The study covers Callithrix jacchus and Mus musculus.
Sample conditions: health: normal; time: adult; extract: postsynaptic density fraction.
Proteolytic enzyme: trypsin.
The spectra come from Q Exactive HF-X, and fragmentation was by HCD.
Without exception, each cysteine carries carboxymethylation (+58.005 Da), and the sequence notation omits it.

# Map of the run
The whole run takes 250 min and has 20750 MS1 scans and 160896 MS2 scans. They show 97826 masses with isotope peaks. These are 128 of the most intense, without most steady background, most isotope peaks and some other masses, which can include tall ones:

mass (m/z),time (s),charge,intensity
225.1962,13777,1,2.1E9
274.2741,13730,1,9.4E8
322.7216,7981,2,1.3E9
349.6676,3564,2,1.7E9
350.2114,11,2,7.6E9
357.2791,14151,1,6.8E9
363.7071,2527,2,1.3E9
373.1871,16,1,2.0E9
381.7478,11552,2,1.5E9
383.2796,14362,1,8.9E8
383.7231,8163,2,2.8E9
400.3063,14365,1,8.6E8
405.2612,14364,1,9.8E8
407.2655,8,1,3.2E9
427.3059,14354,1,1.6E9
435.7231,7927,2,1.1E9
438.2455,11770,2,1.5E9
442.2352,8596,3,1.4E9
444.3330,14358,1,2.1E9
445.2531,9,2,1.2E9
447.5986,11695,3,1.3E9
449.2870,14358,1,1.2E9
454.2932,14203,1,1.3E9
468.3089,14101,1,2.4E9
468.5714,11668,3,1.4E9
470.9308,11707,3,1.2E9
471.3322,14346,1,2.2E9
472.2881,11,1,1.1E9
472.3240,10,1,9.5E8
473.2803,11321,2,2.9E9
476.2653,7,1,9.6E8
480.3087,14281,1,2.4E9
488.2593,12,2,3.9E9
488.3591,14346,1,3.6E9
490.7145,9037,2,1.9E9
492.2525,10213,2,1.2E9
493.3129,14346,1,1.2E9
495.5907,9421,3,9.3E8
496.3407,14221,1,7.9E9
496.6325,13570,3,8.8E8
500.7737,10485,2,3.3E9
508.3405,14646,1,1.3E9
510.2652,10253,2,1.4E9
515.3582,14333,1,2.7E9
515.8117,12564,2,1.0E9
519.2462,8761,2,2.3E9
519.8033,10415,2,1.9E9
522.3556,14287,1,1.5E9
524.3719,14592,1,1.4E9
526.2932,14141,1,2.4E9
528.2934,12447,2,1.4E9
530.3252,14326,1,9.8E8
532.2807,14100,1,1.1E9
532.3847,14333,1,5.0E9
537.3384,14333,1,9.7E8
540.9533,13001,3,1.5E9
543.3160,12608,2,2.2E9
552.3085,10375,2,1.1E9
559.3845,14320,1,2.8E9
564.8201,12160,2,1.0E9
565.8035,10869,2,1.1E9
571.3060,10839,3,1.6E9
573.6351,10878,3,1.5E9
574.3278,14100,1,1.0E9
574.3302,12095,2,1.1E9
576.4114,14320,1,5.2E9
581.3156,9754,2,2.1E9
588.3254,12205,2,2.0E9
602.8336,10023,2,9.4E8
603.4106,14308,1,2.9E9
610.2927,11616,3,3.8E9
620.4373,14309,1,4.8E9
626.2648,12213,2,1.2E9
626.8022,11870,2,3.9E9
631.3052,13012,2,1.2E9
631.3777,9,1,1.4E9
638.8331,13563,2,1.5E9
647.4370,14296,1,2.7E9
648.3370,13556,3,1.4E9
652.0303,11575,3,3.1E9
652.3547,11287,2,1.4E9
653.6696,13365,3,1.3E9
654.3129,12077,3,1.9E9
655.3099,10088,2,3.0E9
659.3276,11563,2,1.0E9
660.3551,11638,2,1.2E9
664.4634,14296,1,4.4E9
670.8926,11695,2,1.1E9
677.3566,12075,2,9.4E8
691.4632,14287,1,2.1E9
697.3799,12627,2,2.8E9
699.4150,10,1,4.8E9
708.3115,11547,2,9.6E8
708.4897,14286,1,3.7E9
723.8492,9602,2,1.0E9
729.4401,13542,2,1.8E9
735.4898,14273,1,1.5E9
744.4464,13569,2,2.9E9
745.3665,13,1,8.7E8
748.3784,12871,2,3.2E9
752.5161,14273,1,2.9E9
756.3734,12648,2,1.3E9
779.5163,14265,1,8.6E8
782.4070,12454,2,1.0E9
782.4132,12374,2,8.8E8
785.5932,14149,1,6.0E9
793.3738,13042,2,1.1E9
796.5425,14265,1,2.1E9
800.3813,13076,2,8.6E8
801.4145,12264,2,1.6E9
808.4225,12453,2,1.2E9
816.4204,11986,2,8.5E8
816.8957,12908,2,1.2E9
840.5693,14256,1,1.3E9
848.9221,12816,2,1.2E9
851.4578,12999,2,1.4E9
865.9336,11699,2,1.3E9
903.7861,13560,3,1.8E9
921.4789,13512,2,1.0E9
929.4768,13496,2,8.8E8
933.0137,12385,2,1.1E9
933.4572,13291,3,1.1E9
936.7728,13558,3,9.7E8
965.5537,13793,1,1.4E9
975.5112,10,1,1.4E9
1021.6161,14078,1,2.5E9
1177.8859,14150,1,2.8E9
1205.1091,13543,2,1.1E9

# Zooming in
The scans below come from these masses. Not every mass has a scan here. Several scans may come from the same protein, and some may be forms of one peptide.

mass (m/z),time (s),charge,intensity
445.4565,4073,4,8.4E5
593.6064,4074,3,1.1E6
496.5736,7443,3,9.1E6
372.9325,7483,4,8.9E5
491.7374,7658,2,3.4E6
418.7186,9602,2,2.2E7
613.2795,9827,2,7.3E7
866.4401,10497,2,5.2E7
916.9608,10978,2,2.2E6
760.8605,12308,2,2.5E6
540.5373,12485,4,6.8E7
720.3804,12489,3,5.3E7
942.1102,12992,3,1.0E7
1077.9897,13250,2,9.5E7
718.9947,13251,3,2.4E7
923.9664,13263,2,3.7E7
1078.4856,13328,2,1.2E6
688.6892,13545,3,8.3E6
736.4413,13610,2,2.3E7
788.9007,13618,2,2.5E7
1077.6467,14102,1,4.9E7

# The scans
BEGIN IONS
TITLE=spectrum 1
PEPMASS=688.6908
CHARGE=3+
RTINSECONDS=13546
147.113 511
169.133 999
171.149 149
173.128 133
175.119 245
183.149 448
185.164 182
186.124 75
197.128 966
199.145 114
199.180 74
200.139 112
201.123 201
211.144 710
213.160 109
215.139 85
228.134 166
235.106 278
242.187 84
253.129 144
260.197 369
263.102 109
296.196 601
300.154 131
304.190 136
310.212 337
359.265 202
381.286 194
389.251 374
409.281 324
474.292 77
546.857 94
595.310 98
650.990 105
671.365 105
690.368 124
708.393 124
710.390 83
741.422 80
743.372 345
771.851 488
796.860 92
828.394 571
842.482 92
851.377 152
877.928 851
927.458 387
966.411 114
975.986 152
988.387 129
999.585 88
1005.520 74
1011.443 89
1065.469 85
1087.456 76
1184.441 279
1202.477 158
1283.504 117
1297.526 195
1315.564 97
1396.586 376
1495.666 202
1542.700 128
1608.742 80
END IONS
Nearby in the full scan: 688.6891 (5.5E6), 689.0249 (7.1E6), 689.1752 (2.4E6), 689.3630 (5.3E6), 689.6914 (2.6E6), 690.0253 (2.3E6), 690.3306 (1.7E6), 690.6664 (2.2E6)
Marked peaks:
147.113  y1
260.197  y2
359.265  y3
474.292  y4
690.368  y6
851.377  y7
988.387  y8
1087.456  y9
1202.477  y10
1315.564  y11
1542.700  y14
771.851  y14 2+
828.394  y15 2+
877.928  y16 2+
927.458  y17 2+
975.986  y18 2+
650.990  y18 3+
211.144  b2
310.212  b3
409.281  b4
242.187  y2-H2O
183.149  a2
381.286  a4
169.133  int PV-CO
171.149  int VV-CO
185.164  int VI-CO
197.128  int PV
199.145  int VV
213.160  int VI
228.134  int IGG
296.196  int PVV
Rank 1: LPVVIGGLLDVDCSEDVIK with a sodium ion in place of a proton (+21.982 Da); the site is not settled (prob. 90%)

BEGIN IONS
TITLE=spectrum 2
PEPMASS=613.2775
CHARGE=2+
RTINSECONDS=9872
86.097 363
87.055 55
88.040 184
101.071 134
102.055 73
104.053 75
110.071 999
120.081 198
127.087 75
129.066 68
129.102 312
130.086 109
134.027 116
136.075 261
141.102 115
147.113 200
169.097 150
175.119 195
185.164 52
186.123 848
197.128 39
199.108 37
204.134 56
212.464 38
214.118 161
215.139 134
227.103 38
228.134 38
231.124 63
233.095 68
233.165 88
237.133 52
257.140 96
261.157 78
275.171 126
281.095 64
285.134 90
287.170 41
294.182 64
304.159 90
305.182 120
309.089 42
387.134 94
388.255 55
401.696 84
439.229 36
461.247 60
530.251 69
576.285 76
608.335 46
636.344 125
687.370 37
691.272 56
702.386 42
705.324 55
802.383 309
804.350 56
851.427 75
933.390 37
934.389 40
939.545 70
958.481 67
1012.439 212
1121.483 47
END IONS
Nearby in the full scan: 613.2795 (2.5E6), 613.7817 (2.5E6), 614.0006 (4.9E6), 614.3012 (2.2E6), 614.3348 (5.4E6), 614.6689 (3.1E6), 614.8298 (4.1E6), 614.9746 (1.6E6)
Marked peaks:
147.113  y1
294.182  y2
608.335  y5
851.427  y7
1012.439  y8
214.118  b2
129.102  y1-H2O
130.086  y1-NH3
87.055  a1
186.123  a2
86.097  L/I immonium
102.055  E immonium
120.081  F immonium
Rank 1: NVCNENSLFK (prob. 80%)

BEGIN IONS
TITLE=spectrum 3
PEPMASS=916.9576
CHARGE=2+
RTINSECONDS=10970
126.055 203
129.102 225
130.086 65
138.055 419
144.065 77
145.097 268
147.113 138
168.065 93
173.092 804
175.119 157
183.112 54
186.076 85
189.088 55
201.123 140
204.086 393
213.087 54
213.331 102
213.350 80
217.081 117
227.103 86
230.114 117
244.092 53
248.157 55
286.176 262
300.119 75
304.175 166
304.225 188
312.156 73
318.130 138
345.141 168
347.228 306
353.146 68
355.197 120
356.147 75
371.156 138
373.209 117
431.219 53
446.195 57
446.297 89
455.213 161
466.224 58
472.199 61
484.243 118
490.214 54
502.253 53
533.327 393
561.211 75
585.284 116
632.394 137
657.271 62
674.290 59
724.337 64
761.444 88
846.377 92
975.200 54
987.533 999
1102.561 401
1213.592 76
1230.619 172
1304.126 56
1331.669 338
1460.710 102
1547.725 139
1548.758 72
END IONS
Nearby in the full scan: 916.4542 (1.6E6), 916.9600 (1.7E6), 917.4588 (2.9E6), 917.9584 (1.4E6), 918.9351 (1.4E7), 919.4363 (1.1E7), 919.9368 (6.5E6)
Marked peaks:
147.113  y1
347.228  y3
446.297  y4
533.327  y5
632.394  y6
761.444  y7
987.533  y9
1102.561  y10
1230.619  y11
1331.669  y12
1460.710  y13
1547.725  y14
173.092  b2
286.176  b3
373.209  b4
502.253  b5
846.377  b8
129.102  y1-H2O
130.086  y1-NH3
1213.592  y11-NH3
355.197  b4-H2O
484.243  b5-H2O
585.284  b6-H2O
145.097  a2
183.112  int LS-H2O
189.088  int SE-CO
201.123  int LS
213.087  int DP
217.081  int SE
227.103  int PE
230.114  int TQ
244.092  int QD
300.119  int SET-H2O
318.130  int SET
345.141  int TQD
356.147  int PEE
455.213  int PEEV
Rank 1: TALSETQDPEEVSVTVK (prob. 99%)

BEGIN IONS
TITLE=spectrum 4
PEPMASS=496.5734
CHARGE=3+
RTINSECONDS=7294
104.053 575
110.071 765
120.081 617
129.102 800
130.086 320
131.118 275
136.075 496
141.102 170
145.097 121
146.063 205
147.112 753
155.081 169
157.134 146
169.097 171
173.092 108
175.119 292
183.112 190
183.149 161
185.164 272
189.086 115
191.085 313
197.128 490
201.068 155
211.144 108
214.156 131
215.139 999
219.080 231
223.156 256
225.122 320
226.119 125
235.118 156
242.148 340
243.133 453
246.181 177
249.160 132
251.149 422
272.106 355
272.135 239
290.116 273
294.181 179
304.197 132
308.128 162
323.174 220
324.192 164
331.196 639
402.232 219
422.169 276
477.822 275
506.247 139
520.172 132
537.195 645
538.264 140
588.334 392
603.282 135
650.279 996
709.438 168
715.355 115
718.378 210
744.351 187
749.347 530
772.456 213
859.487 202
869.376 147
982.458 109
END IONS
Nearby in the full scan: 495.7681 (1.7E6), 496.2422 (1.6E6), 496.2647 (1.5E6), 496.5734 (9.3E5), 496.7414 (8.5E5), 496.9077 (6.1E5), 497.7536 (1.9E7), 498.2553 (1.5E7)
Marked peaks:
175.119  y1
538.264  y4
869.376  y7
982.458  y8
272.135  b2
506.247  b4
110.071  H immonium
136.075  Y immonium
Rank 1: RDPHLACVAYER (prob. 90%)

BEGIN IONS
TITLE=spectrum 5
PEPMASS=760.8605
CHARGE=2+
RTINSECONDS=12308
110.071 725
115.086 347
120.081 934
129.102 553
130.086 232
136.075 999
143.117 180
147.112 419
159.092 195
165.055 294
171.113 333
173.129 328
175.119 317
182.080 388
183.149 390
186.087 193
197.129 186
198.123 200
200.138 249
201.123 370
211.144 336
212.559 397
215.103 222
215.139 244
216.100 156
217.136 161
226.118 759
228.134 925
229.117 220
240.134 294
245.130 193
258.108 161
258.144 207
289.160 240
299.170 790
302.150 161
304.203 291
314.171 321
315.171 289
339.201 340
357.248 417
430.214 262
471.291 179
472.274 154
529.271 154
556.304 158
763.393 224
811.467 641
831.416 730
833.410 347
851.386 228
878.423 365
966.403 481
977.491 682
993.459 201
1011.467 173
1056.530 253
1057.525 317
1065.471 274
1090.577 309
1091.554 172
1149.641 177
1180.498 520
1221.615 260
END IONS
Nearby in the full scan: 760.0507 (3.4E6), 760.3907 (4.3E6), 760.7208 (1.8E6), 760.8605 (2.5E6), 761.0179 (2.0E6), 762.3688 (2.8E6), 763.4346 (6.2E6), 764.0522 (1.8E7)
Marked peaks:
147.112  y1
851.386  y7
966.403  y8
1065.471  y9
1180.498  y10
228.134  b3
129.102  y1-H2O
130.086  y1-NH3
200.138  a3
Rank 1: GGLLDVDCSEDVIK (prob. 90%)

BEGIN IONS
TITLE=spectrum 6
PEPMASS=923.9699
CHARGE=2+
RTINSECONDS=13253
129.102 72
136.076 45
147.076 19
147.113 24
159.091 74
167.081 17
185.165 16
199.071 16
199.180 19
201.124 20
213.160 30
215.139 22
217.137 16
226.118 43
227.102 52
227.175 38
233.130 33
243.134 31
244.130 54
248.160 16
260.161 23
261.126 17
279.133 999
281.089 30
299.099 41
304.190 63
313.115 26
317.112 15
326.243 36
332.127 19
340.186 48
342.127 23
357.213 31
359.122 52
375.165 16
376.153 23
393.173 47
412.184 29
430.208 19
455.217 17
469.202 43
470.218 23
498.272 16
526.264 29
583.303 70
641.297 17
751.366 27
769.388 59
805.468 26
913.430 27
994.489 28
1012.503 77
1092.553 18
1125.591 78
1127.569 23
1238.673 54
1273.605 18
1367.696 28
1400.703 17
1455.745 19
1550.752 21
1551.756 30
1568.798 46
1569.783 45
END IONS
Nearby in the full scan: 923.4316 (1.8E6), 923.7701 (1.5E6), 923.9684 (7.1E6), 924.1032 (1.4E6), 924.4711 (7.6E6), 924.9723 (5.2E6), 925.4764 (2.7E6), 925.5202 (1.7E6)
Marked peaks:
279.133  y2
393.173  y3
244.130  b2
470.218  b4
583.303  b5
769.388  b6
913.430  b8
1012.503  b9
1125.591  b10
1238.673  b11
1367.696  b12
1568.798  b14
375.165  y3-H2O
376.153  y3-NH3
226.118  b2-H2O
227.102  b2-NH3
751.366  b6-H2O
994.489  b9-H2O
1550.752  b14-H2O
1551.756  b14-NH3
185.165  int VL-CO
199.180  int LL-CO
213.160  int VL
215.139  int EL-CO
227.175  int LL
243.134  int EL
326.243  int VLL
340.186  int PEL
342.127  int DPE
357.213  int GSVL
430.208  int WGSV
526.264  int PELW
136.076  Y immonium
159.091  W immonium
Rank 1: KDPELWGSVLLESNPY (prob. 99%)

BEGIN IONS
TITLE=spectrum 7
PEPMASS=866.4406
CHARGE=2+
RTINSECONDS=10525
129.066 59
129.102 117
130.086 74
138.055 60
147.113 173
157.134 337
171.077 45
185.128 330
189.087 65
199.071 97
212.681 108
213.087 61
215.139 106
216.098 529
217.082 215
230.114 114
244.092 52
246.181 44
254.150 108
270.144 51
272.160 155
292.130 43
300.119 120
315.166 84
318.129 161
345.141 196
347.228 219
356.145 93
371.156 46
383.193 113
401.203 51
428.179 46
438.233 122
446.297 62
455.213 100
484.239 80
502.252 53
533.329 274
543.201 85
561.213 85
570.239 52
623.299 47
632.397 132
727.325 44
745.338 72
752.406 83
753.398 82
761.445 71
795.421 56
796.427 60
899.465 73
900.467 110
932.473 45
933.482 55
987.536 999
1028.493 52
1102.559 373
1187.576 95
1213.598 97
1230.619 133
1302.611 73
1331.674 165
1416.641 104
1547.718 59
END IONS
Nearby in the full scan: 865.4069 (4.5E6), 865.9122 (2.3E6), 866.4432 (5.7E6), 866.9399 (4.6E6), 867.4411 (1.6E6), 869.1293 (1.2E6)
Relative to scan 3, the neutral mass is about 101.03 Da lighter. The peaks in common include that scan's y4, y5, y6, y7, y9, y10, y11 and y12. Shifted by that mass: scan 3's b8 to 745.338 (b7 here).
Marked peaks:
147.113  y1
246.181  y2
347.228  y3
446.297  y4
533.329  y5
632.397  y6
761.445  y7
987.536  y9
1102.559  y10
1230.619  y11
1331.674  y12
185.128  b2
272.160  b3
401.203  b4
502.252  b5
745.338  b7
129.102  y1-H2O
130.086  y1-NH3
1213.598  y11-NH3
254.150  b3-H2O
383.193  b4-H2O
484.239  b5-H2O
727.325  b7-H2O
157.134  a2
189.087  int SE-CO
199.071  int SE-H2O
213.087  int DP
216.098  int QD-CO
217.082  int SE
230.114  int TQ
244.092  int QD
300.119  int SET-H2O
318.129  int SET
345.141  int TQD
356.145  int PEE
455.213  int PEEV
Rank 1: ALSETQDPEEVSVTVK (prob. 99%)

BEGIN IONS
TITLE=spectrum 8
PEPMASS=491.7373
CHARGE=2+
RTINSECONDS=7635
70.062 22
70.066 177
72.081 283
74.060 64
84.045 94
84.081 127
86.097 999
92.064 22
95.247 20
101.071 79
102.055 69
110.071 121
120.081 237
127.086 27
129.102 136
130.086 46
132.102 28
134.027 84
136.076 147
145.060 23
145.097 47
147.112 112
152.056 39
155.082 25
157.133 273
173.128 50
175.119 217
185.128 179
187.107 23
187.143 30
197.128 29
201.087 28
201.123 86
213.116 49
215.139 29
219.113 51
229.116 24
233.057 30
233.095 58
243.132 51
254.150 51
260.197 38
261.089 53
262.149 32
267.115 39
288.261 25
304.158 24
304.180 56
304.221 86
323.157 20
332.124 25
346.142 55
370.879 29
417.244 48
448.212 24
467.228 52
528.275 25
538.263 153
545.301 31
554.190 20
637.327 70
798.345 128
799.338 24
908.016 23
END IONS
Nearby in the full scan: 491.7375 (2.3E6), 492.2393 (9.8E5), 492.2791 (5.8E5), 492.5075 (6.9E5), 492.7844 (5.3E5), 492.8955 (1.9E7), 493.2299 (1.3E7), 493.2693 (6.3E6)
Marked peaks:
175.119  y1
304.158  y2
467.228  y3
538.263  y4
637.327  y5
798.345  y6
185.128  b2
346.142  b3
157.133  a2
233.057  int AC
233.095  int CV-CO
261.089  int CV
72.081  V immonium
84.045  E-H2O immonium
86.097  L/I immonium
102.055  E immonium
136.076  Y immonium
Rank 1: LACVAYER (prob. 99%)

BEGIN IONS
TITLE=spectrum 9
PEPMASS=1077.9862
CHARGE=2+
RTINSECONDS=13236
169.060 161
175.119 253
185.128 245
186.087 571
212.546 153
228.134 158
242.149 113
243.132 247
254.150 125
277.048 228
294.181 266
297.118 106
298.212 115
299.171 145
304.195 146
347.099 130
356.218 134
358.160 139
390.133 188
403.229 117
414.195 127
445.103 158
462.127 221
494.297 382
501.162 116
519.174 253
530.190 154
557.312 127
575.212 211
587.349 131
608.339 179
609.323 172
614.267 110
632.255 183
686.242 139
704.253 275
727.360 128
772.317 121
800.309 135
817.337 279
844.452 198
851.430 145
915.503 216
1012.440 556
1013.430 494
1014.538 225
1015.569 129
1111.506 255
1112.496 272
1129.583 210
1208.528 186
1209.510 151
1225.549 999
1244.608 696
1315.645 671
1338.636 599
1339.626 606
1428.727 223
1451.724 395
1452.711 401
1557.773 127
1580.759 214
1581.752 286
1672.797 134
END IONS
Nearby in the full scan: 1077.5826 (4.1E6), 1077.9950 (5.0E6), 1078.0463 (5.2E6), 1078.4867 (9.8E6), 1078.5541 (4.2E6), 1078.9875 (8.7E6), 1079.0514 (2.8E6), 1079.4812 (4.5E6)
Marked peaks:
294.181  y2
494.297  y4
608.339  y5
851.430  y7
1012.440  y8
1111.506  y9
1225.549  y10
1338.636  y11
1451.724  y12
1580.759  y13
186.087  b2
347.099  b3
462.127  b4
575.212  b5
704.253  b6
817.337  b7
1208.528  y10-NH3
169.060  b2-NH3
445.103  b4-NH3
686.242  b6-H2O
800.309  b7-NH3
228.134  int IN
243.132  int LE
277.048  int CD
356.218  int LEL
358.160  int DLE
390.133  int CDL
519.174  int CDLE
1581.752  y13 13C
Rank 1: GQCDLELINVCNENSLFK (prob. 99%)
Further peaks fit a co-eluting peptide: ALINADELANDVAGAEALLDR (2+), giving y1 175.119, b2 185.128, b3 298.212, y3 403.229, y5 587.349, b7 727.360, y8 844.452, y11 1129.583

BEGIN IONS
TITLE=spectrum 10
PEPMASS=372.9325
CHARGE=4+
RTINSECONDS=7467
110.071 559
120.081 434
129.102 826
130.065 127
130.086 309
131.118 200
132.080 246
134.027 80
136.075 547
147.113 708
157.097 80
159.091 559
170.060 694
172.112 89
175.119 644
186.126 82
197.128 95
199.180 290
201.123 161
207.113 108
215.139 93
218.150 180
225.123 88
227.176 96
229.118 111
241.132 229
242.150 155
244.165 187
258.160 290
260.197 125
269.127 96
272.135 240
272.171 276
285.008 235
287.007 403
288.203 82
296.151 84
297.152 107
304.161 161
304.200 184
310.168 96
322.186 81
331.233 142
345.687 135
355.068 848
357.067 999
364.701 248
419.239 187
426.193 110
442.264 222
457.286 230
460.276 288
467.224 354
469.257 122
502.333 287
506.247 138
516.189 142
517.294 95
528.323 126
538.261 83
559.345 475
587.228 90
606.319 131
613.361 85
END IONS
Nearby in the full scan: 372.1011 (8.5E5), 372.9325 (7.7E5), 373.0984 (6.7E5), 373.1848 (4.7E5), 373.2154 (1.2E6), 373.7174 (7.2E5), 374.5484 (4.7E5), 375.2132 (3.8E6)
Marked peaks:
175.119  y1
304.161  y2
467.224  y3
538.261  y4
272.135  b2
506.247  b4
310.168  b5 2+
207.113  b5 3+
345.687  b6 2+
426.193  b7 2+
110.071  H immonium
136.075  Y immonium
Rank 1: RDPHLACVAYER as its M+1 isotope (prob. 99%)

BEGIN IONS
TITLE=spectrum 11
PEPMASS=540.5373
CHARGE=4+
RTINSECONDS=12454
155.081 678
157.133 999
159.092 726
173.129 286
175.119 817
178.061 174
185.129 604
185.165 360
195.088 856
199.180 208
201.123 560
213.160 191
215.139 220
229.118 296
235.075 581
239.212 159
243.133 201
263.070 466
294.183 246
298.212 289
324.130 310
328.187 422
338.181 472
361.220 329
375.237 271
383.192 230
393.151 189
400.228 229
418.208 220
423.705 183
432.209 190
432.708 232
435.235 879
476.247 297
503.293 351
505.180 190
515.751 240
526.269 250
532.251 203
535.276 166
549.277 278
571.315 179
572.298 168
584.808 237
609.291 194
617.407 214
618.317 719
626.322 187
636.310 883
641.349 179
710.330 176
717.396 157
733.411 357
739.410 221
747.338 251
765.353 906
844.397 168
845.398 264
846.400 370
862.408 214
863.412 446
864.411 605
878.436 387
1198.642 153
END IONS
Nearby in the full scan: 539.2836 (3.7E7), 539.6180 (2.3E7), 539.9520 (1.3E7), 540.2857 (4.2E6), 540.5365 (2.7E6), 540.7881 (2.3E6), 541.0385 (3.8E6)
Marked peaks:
175.119  y1
338.181  y2
435.235  y3
549.277  y4
636.310  y5
765.353  y6
878.436  y7
400.228  b3
626.322  b5
739.410  b6
535.276  b9 2+
584.808  b10 2+
641.349  b11 2+
418.208  y3-NH3
532.251  y4-NH3
747.338  y6-H2O
526.269  b9-H2O 2+
159.092  W immonium
Rank 1: RKDPELWGSVLLESNPYR (prob. 99%)
Further peaks fit a co-eluting peptide: AILVDLEPGTMDSVR (3+), giving b2 185.129, b3 298.212, y3 361.220, y4 476.247, y8 862.408

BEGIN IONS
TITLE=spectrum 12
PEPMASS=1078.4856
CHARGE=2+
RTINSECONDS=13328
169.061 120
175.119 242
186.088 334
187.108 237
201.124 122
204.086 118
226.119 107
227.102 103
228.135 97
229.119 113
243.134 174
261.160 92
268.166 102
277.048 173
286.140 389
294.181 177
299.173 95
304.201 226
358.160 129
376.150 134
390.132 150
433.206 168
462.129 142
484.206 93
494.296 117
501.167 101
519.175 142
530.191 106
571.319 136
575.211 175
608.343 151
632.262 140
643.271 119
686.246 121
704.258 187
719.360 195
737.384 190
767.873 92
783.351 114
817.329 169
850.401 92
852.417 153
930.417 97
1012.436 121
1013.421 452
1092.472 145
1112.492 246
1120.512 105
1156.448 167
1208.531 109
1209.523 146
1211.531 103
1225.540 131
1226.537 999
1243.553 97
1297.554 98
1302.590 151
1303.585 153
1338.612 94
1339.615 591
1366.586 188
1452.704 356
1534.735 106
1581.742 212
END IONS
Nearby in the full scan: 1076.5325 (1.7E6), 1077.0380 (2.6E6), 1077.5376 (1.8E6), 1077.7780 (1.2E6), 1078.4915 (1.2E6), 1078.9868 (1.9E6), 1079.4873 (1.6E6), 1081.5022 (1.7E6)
Against scan 9, this peptide measures about 1.00 Da heavier. Shared peaks include scan 9's b2, b4, b5, b6, b7, y2, y4 and y5. Moved by the same mass: scan 9's y7 to 852.417, y8 to 1013.421, y9 to 1112.492, y10 to 1226.537, y11 to 1339.615.
Marked peaks:
294.181  y2
494.296  y4
608.343  y5
737.384  y6
852.417  y7
1013.421  y8
1112.492  y9
1226.537  y10
1339.615  y11
1452.704  y12
1581.742  y13
186.088  b2
462.129  b4
575.211  b5
704.258  b6
817.329  b7
930.417  b8
719.360  y6-H2O
1208.531  y10-H2O
1209.523  y10-NH3
169.061  b2-NH3
686.246  b6-H2O
201.124  int SL
228.135  int IN
229.119  int DL
243.134  int LE
261.160  int LF
277.048  int CD
358.160  int DLE
390.132  int CDL
519.175  int CDLE
Rank 1: GQCDLELINVCN(+0.98)ENSLFK (prob. 99%)

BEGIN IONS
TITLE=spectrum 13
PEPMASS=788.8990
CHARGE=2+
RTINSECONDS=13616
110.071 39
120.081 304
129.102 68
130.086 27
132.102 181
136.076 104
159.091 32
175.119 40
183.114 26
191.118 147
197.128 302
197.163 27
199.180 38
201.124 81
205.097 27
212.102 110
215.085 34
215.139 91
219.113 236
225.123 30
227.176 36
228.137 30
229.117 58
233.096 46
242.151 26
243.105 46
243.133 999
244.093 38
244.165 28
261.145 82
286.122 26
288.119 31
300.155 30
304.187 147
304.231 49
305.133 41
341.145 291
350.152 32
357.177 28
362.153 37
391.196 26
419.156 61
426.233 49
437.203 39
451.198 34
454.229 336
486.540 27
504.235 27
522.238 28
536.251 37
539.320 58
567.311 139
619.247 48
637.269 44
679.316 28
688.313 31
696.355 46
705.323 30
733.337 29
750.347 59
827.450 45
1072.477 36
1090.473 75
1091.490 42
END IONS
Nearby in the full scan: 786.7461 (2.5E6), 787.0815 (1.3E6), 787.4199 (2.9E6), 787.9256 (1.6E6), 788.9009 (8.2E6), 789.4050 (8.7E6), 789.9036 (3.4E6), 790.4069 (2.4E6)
Marked peaks:
132.102  y1
261.145  y2
827.450  y7
219.113  b2
350.152  b3
451.198  b4
522.238  b5
637.269  b6
750.347  b7
1090.473  b10
243.133  y2-H2O
619.247  b6-H2O
1072.477  b10-H2O
191.118  a2
199.180  int LI-CO
201.124  int DL-CO
212.102  int PN
215.085  int MT-H2O
227.176  int LI
229.117  int DL
233.096  int MT
244.093  int NE
288.119  int TAD
300.155  int ADL
341.145  int PNE
357.177  int NEL
419.156  int MTAD
454.229  int LPNE
567.311  int PNELI
696.355  int PNELIE
120.081  F immonium
Rank 1: AFMTADLPNELIEL (prob. 99%)

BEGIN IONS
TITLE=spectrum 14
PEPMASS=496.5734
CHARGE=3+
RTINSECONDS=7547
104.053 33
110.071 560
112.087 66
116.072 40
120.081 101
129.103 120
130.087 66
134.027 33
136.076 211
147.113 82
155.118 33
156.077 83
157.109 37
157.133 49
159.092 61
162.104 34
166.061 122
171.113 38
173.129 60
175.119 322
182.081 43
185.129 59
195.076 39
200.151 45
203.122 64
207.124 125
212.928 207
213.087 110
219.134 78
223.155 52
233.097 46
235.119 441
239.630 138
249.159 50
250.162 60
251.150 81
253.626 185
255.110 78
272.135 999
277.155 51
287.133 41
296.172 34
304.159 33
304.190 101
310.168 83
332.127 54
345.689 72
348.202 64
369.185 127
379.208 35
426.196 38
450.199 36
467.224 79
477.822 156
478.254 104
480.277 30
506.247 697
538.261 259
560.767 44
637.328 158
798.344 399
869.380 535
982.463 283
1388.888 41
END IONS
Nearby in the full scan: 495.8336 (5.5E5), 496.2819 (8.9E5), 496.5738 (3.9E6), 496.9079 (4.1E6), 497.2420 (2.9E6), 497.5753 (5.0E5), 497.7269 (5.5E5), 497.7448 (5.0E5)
The same precursor as scan 4, but 4 min later. Recurring here: scan 4's b2, b4, y1, y4, y7 and y8.
Marked peaks:
175.119  y1
304.159  y2
467.224  y3
538.261  y4
637.328  y5
798.344  y6
869.380  y7
982.463  y8
272.135  b2
369.185  b3
506.247  b4
253.626  b4 2+
310.168  b5 2+
345.689  b6 2+
426.196  b7 2+
157.109  y1-H2O
287.133  y2-NH3
450.199  y3-NH3
255.110  b2-NH3
478.254  a4
157.133  int LA-CO
171.113  int VA
185.129  int LA
207.124  int PH-CO
213.087  int DP
223.155  int HL-CO
235.119  int PH
251.150  int HL
332.127  int ACV
348.202  int PHL
110.071  H immonium
112.087  R-NH3 immonium
136.076  Y immonium
Rank 1: RDPHLACVAYER (prob. 99%)

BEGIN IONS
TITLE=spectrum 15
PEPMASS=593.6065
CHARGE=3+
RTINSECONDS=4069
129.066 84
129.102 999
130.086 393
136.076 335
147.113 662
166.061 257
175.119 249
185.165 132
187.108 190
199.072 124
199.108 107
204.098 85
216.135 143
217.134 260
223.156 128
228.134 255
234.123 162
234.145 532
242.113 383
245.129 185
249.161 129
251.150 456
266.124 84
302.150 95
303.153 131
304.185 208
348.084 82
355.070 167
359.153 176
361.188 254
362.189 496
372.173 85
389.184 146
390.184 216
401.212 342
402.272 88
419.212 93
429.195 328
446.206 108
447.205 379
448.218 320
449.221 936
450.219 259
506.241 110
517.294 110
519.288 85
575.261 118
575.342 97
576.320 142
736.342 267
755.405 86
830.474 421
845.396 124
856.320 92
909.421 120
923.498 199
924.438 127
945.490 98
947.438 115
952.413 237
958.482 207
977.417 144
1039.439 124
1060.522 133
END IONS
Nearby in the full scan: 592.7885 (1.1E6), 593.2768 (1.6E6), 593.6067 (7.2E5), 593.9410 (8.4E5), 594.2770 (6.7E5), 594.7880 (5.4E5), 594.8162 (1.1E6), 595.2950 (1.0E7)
Marked peaks:
147.113  y1
402.272  y4
517.294  y5
755.405  y7
923.498  y9
251.150  b2
856.320  b7
129.102  y1-H2O
130.086  y1-NH3
362.189  b3-H2O
419.212  b4-H2O
223.156  a2
Rank 1: IHEGCEEPATHN(+0.98)ALAK (prob. 85%)

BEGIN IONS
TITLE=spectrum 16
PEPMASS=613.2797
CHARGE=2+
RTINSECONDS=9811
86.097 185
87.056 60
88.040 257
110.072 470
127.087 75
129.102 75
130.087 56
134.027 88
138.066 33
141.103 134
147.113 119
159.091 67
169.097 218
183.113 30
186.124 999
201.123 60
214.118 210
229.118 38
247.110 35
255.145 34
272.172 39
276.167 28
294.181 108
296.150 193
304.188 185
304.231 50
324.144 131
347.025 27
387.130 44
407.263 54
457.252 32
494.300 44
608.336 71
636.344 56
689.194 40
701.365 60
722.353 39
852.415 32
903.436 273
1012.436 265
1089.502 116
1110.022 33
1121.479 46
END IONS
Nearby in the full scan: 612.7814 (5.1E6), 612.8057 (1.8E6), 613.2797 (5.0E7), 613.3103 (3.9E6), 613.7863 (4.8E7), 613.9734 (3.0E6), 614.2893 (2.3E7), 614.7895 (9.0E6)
Against scan 9, the neutral mass is about 929.41 Da lighter. The peaks in common include scan 9's y2, y4, y5 and y8.
Marked peaks:
147.113  y1
294.181  y2
407.263  y3
494.300  y4
608.336  y5
1012.436  y8
214.118  b2
129.102  y1-H2O
130.087  y1-NH3
87.056  a1
186.124  a2
183.113  int SL-H2O
201.123  int SL
86.097  L/I immonium
Rank 1: NVCNENSLFK (prob. 99%)

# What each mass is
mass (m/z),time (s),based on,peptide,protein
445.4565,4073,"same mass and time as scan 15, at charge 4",IHEGCEEPATHN(+0.98)ALAK,CLTC
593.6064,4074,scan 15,IHEGCEEPATHN(+0.98)ALAK,CLTC
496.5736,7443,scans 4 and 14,RDPHLACVAYER,CLTC
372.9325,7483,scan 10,RDPHLACVAYER as its M+1 isotope,CLTC
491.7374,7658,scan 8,LACVAYER,CLTC
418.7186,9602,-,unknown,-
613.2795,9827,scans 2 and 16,NVCNENSLFK,CLTC
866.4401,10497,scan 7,ALSETQDPEEVSVTVK,CLTC
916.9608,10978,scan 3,TALSETQDPEEVSVTVK,CLTC
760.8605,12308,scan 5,GGLLDVDCSEDVIK,CLTC
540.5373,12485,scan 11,RKDPELWGSVLLESNPYR,CLTC
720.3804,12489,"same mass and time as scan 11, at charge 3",RKDPELWGSVLLESNPYR,CLTC
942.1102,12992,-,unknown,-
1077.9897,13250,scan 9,GQCDLELINVCNENSLFK,CLTC
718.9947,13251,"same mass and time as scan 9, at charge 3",GQCDLELINVCNENSLFK,CLTC
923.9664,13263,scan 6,KDPELWGSVLLESNPY,CLTC
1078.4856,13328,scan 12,GQCDLELINVCN(+0.98)ENSLFK,CLTC
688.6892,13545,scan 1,"LPVVIGGLLDVDCSEDVIK and a sodium ion in place of a proton (+21.982 Da), position not fixed by the fragments",CLTC
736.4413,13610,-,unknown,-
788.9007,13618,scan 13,AFMTADLPNELIEL,CLTC
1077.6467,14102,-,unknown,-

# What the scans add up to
- Scans 1, 3, 4, 5, 6, 7, 8, 9, 10, 11, 12, 13, 14, 15 and 16: 12 peptides of Clathrin heavy chain (CLTC, A0A8I4A0I6). These scans cover residues 816-834, 870-885, 916-945, 954-971 and 981-1011 of its 1686 residues. Scan 2 may belong here too.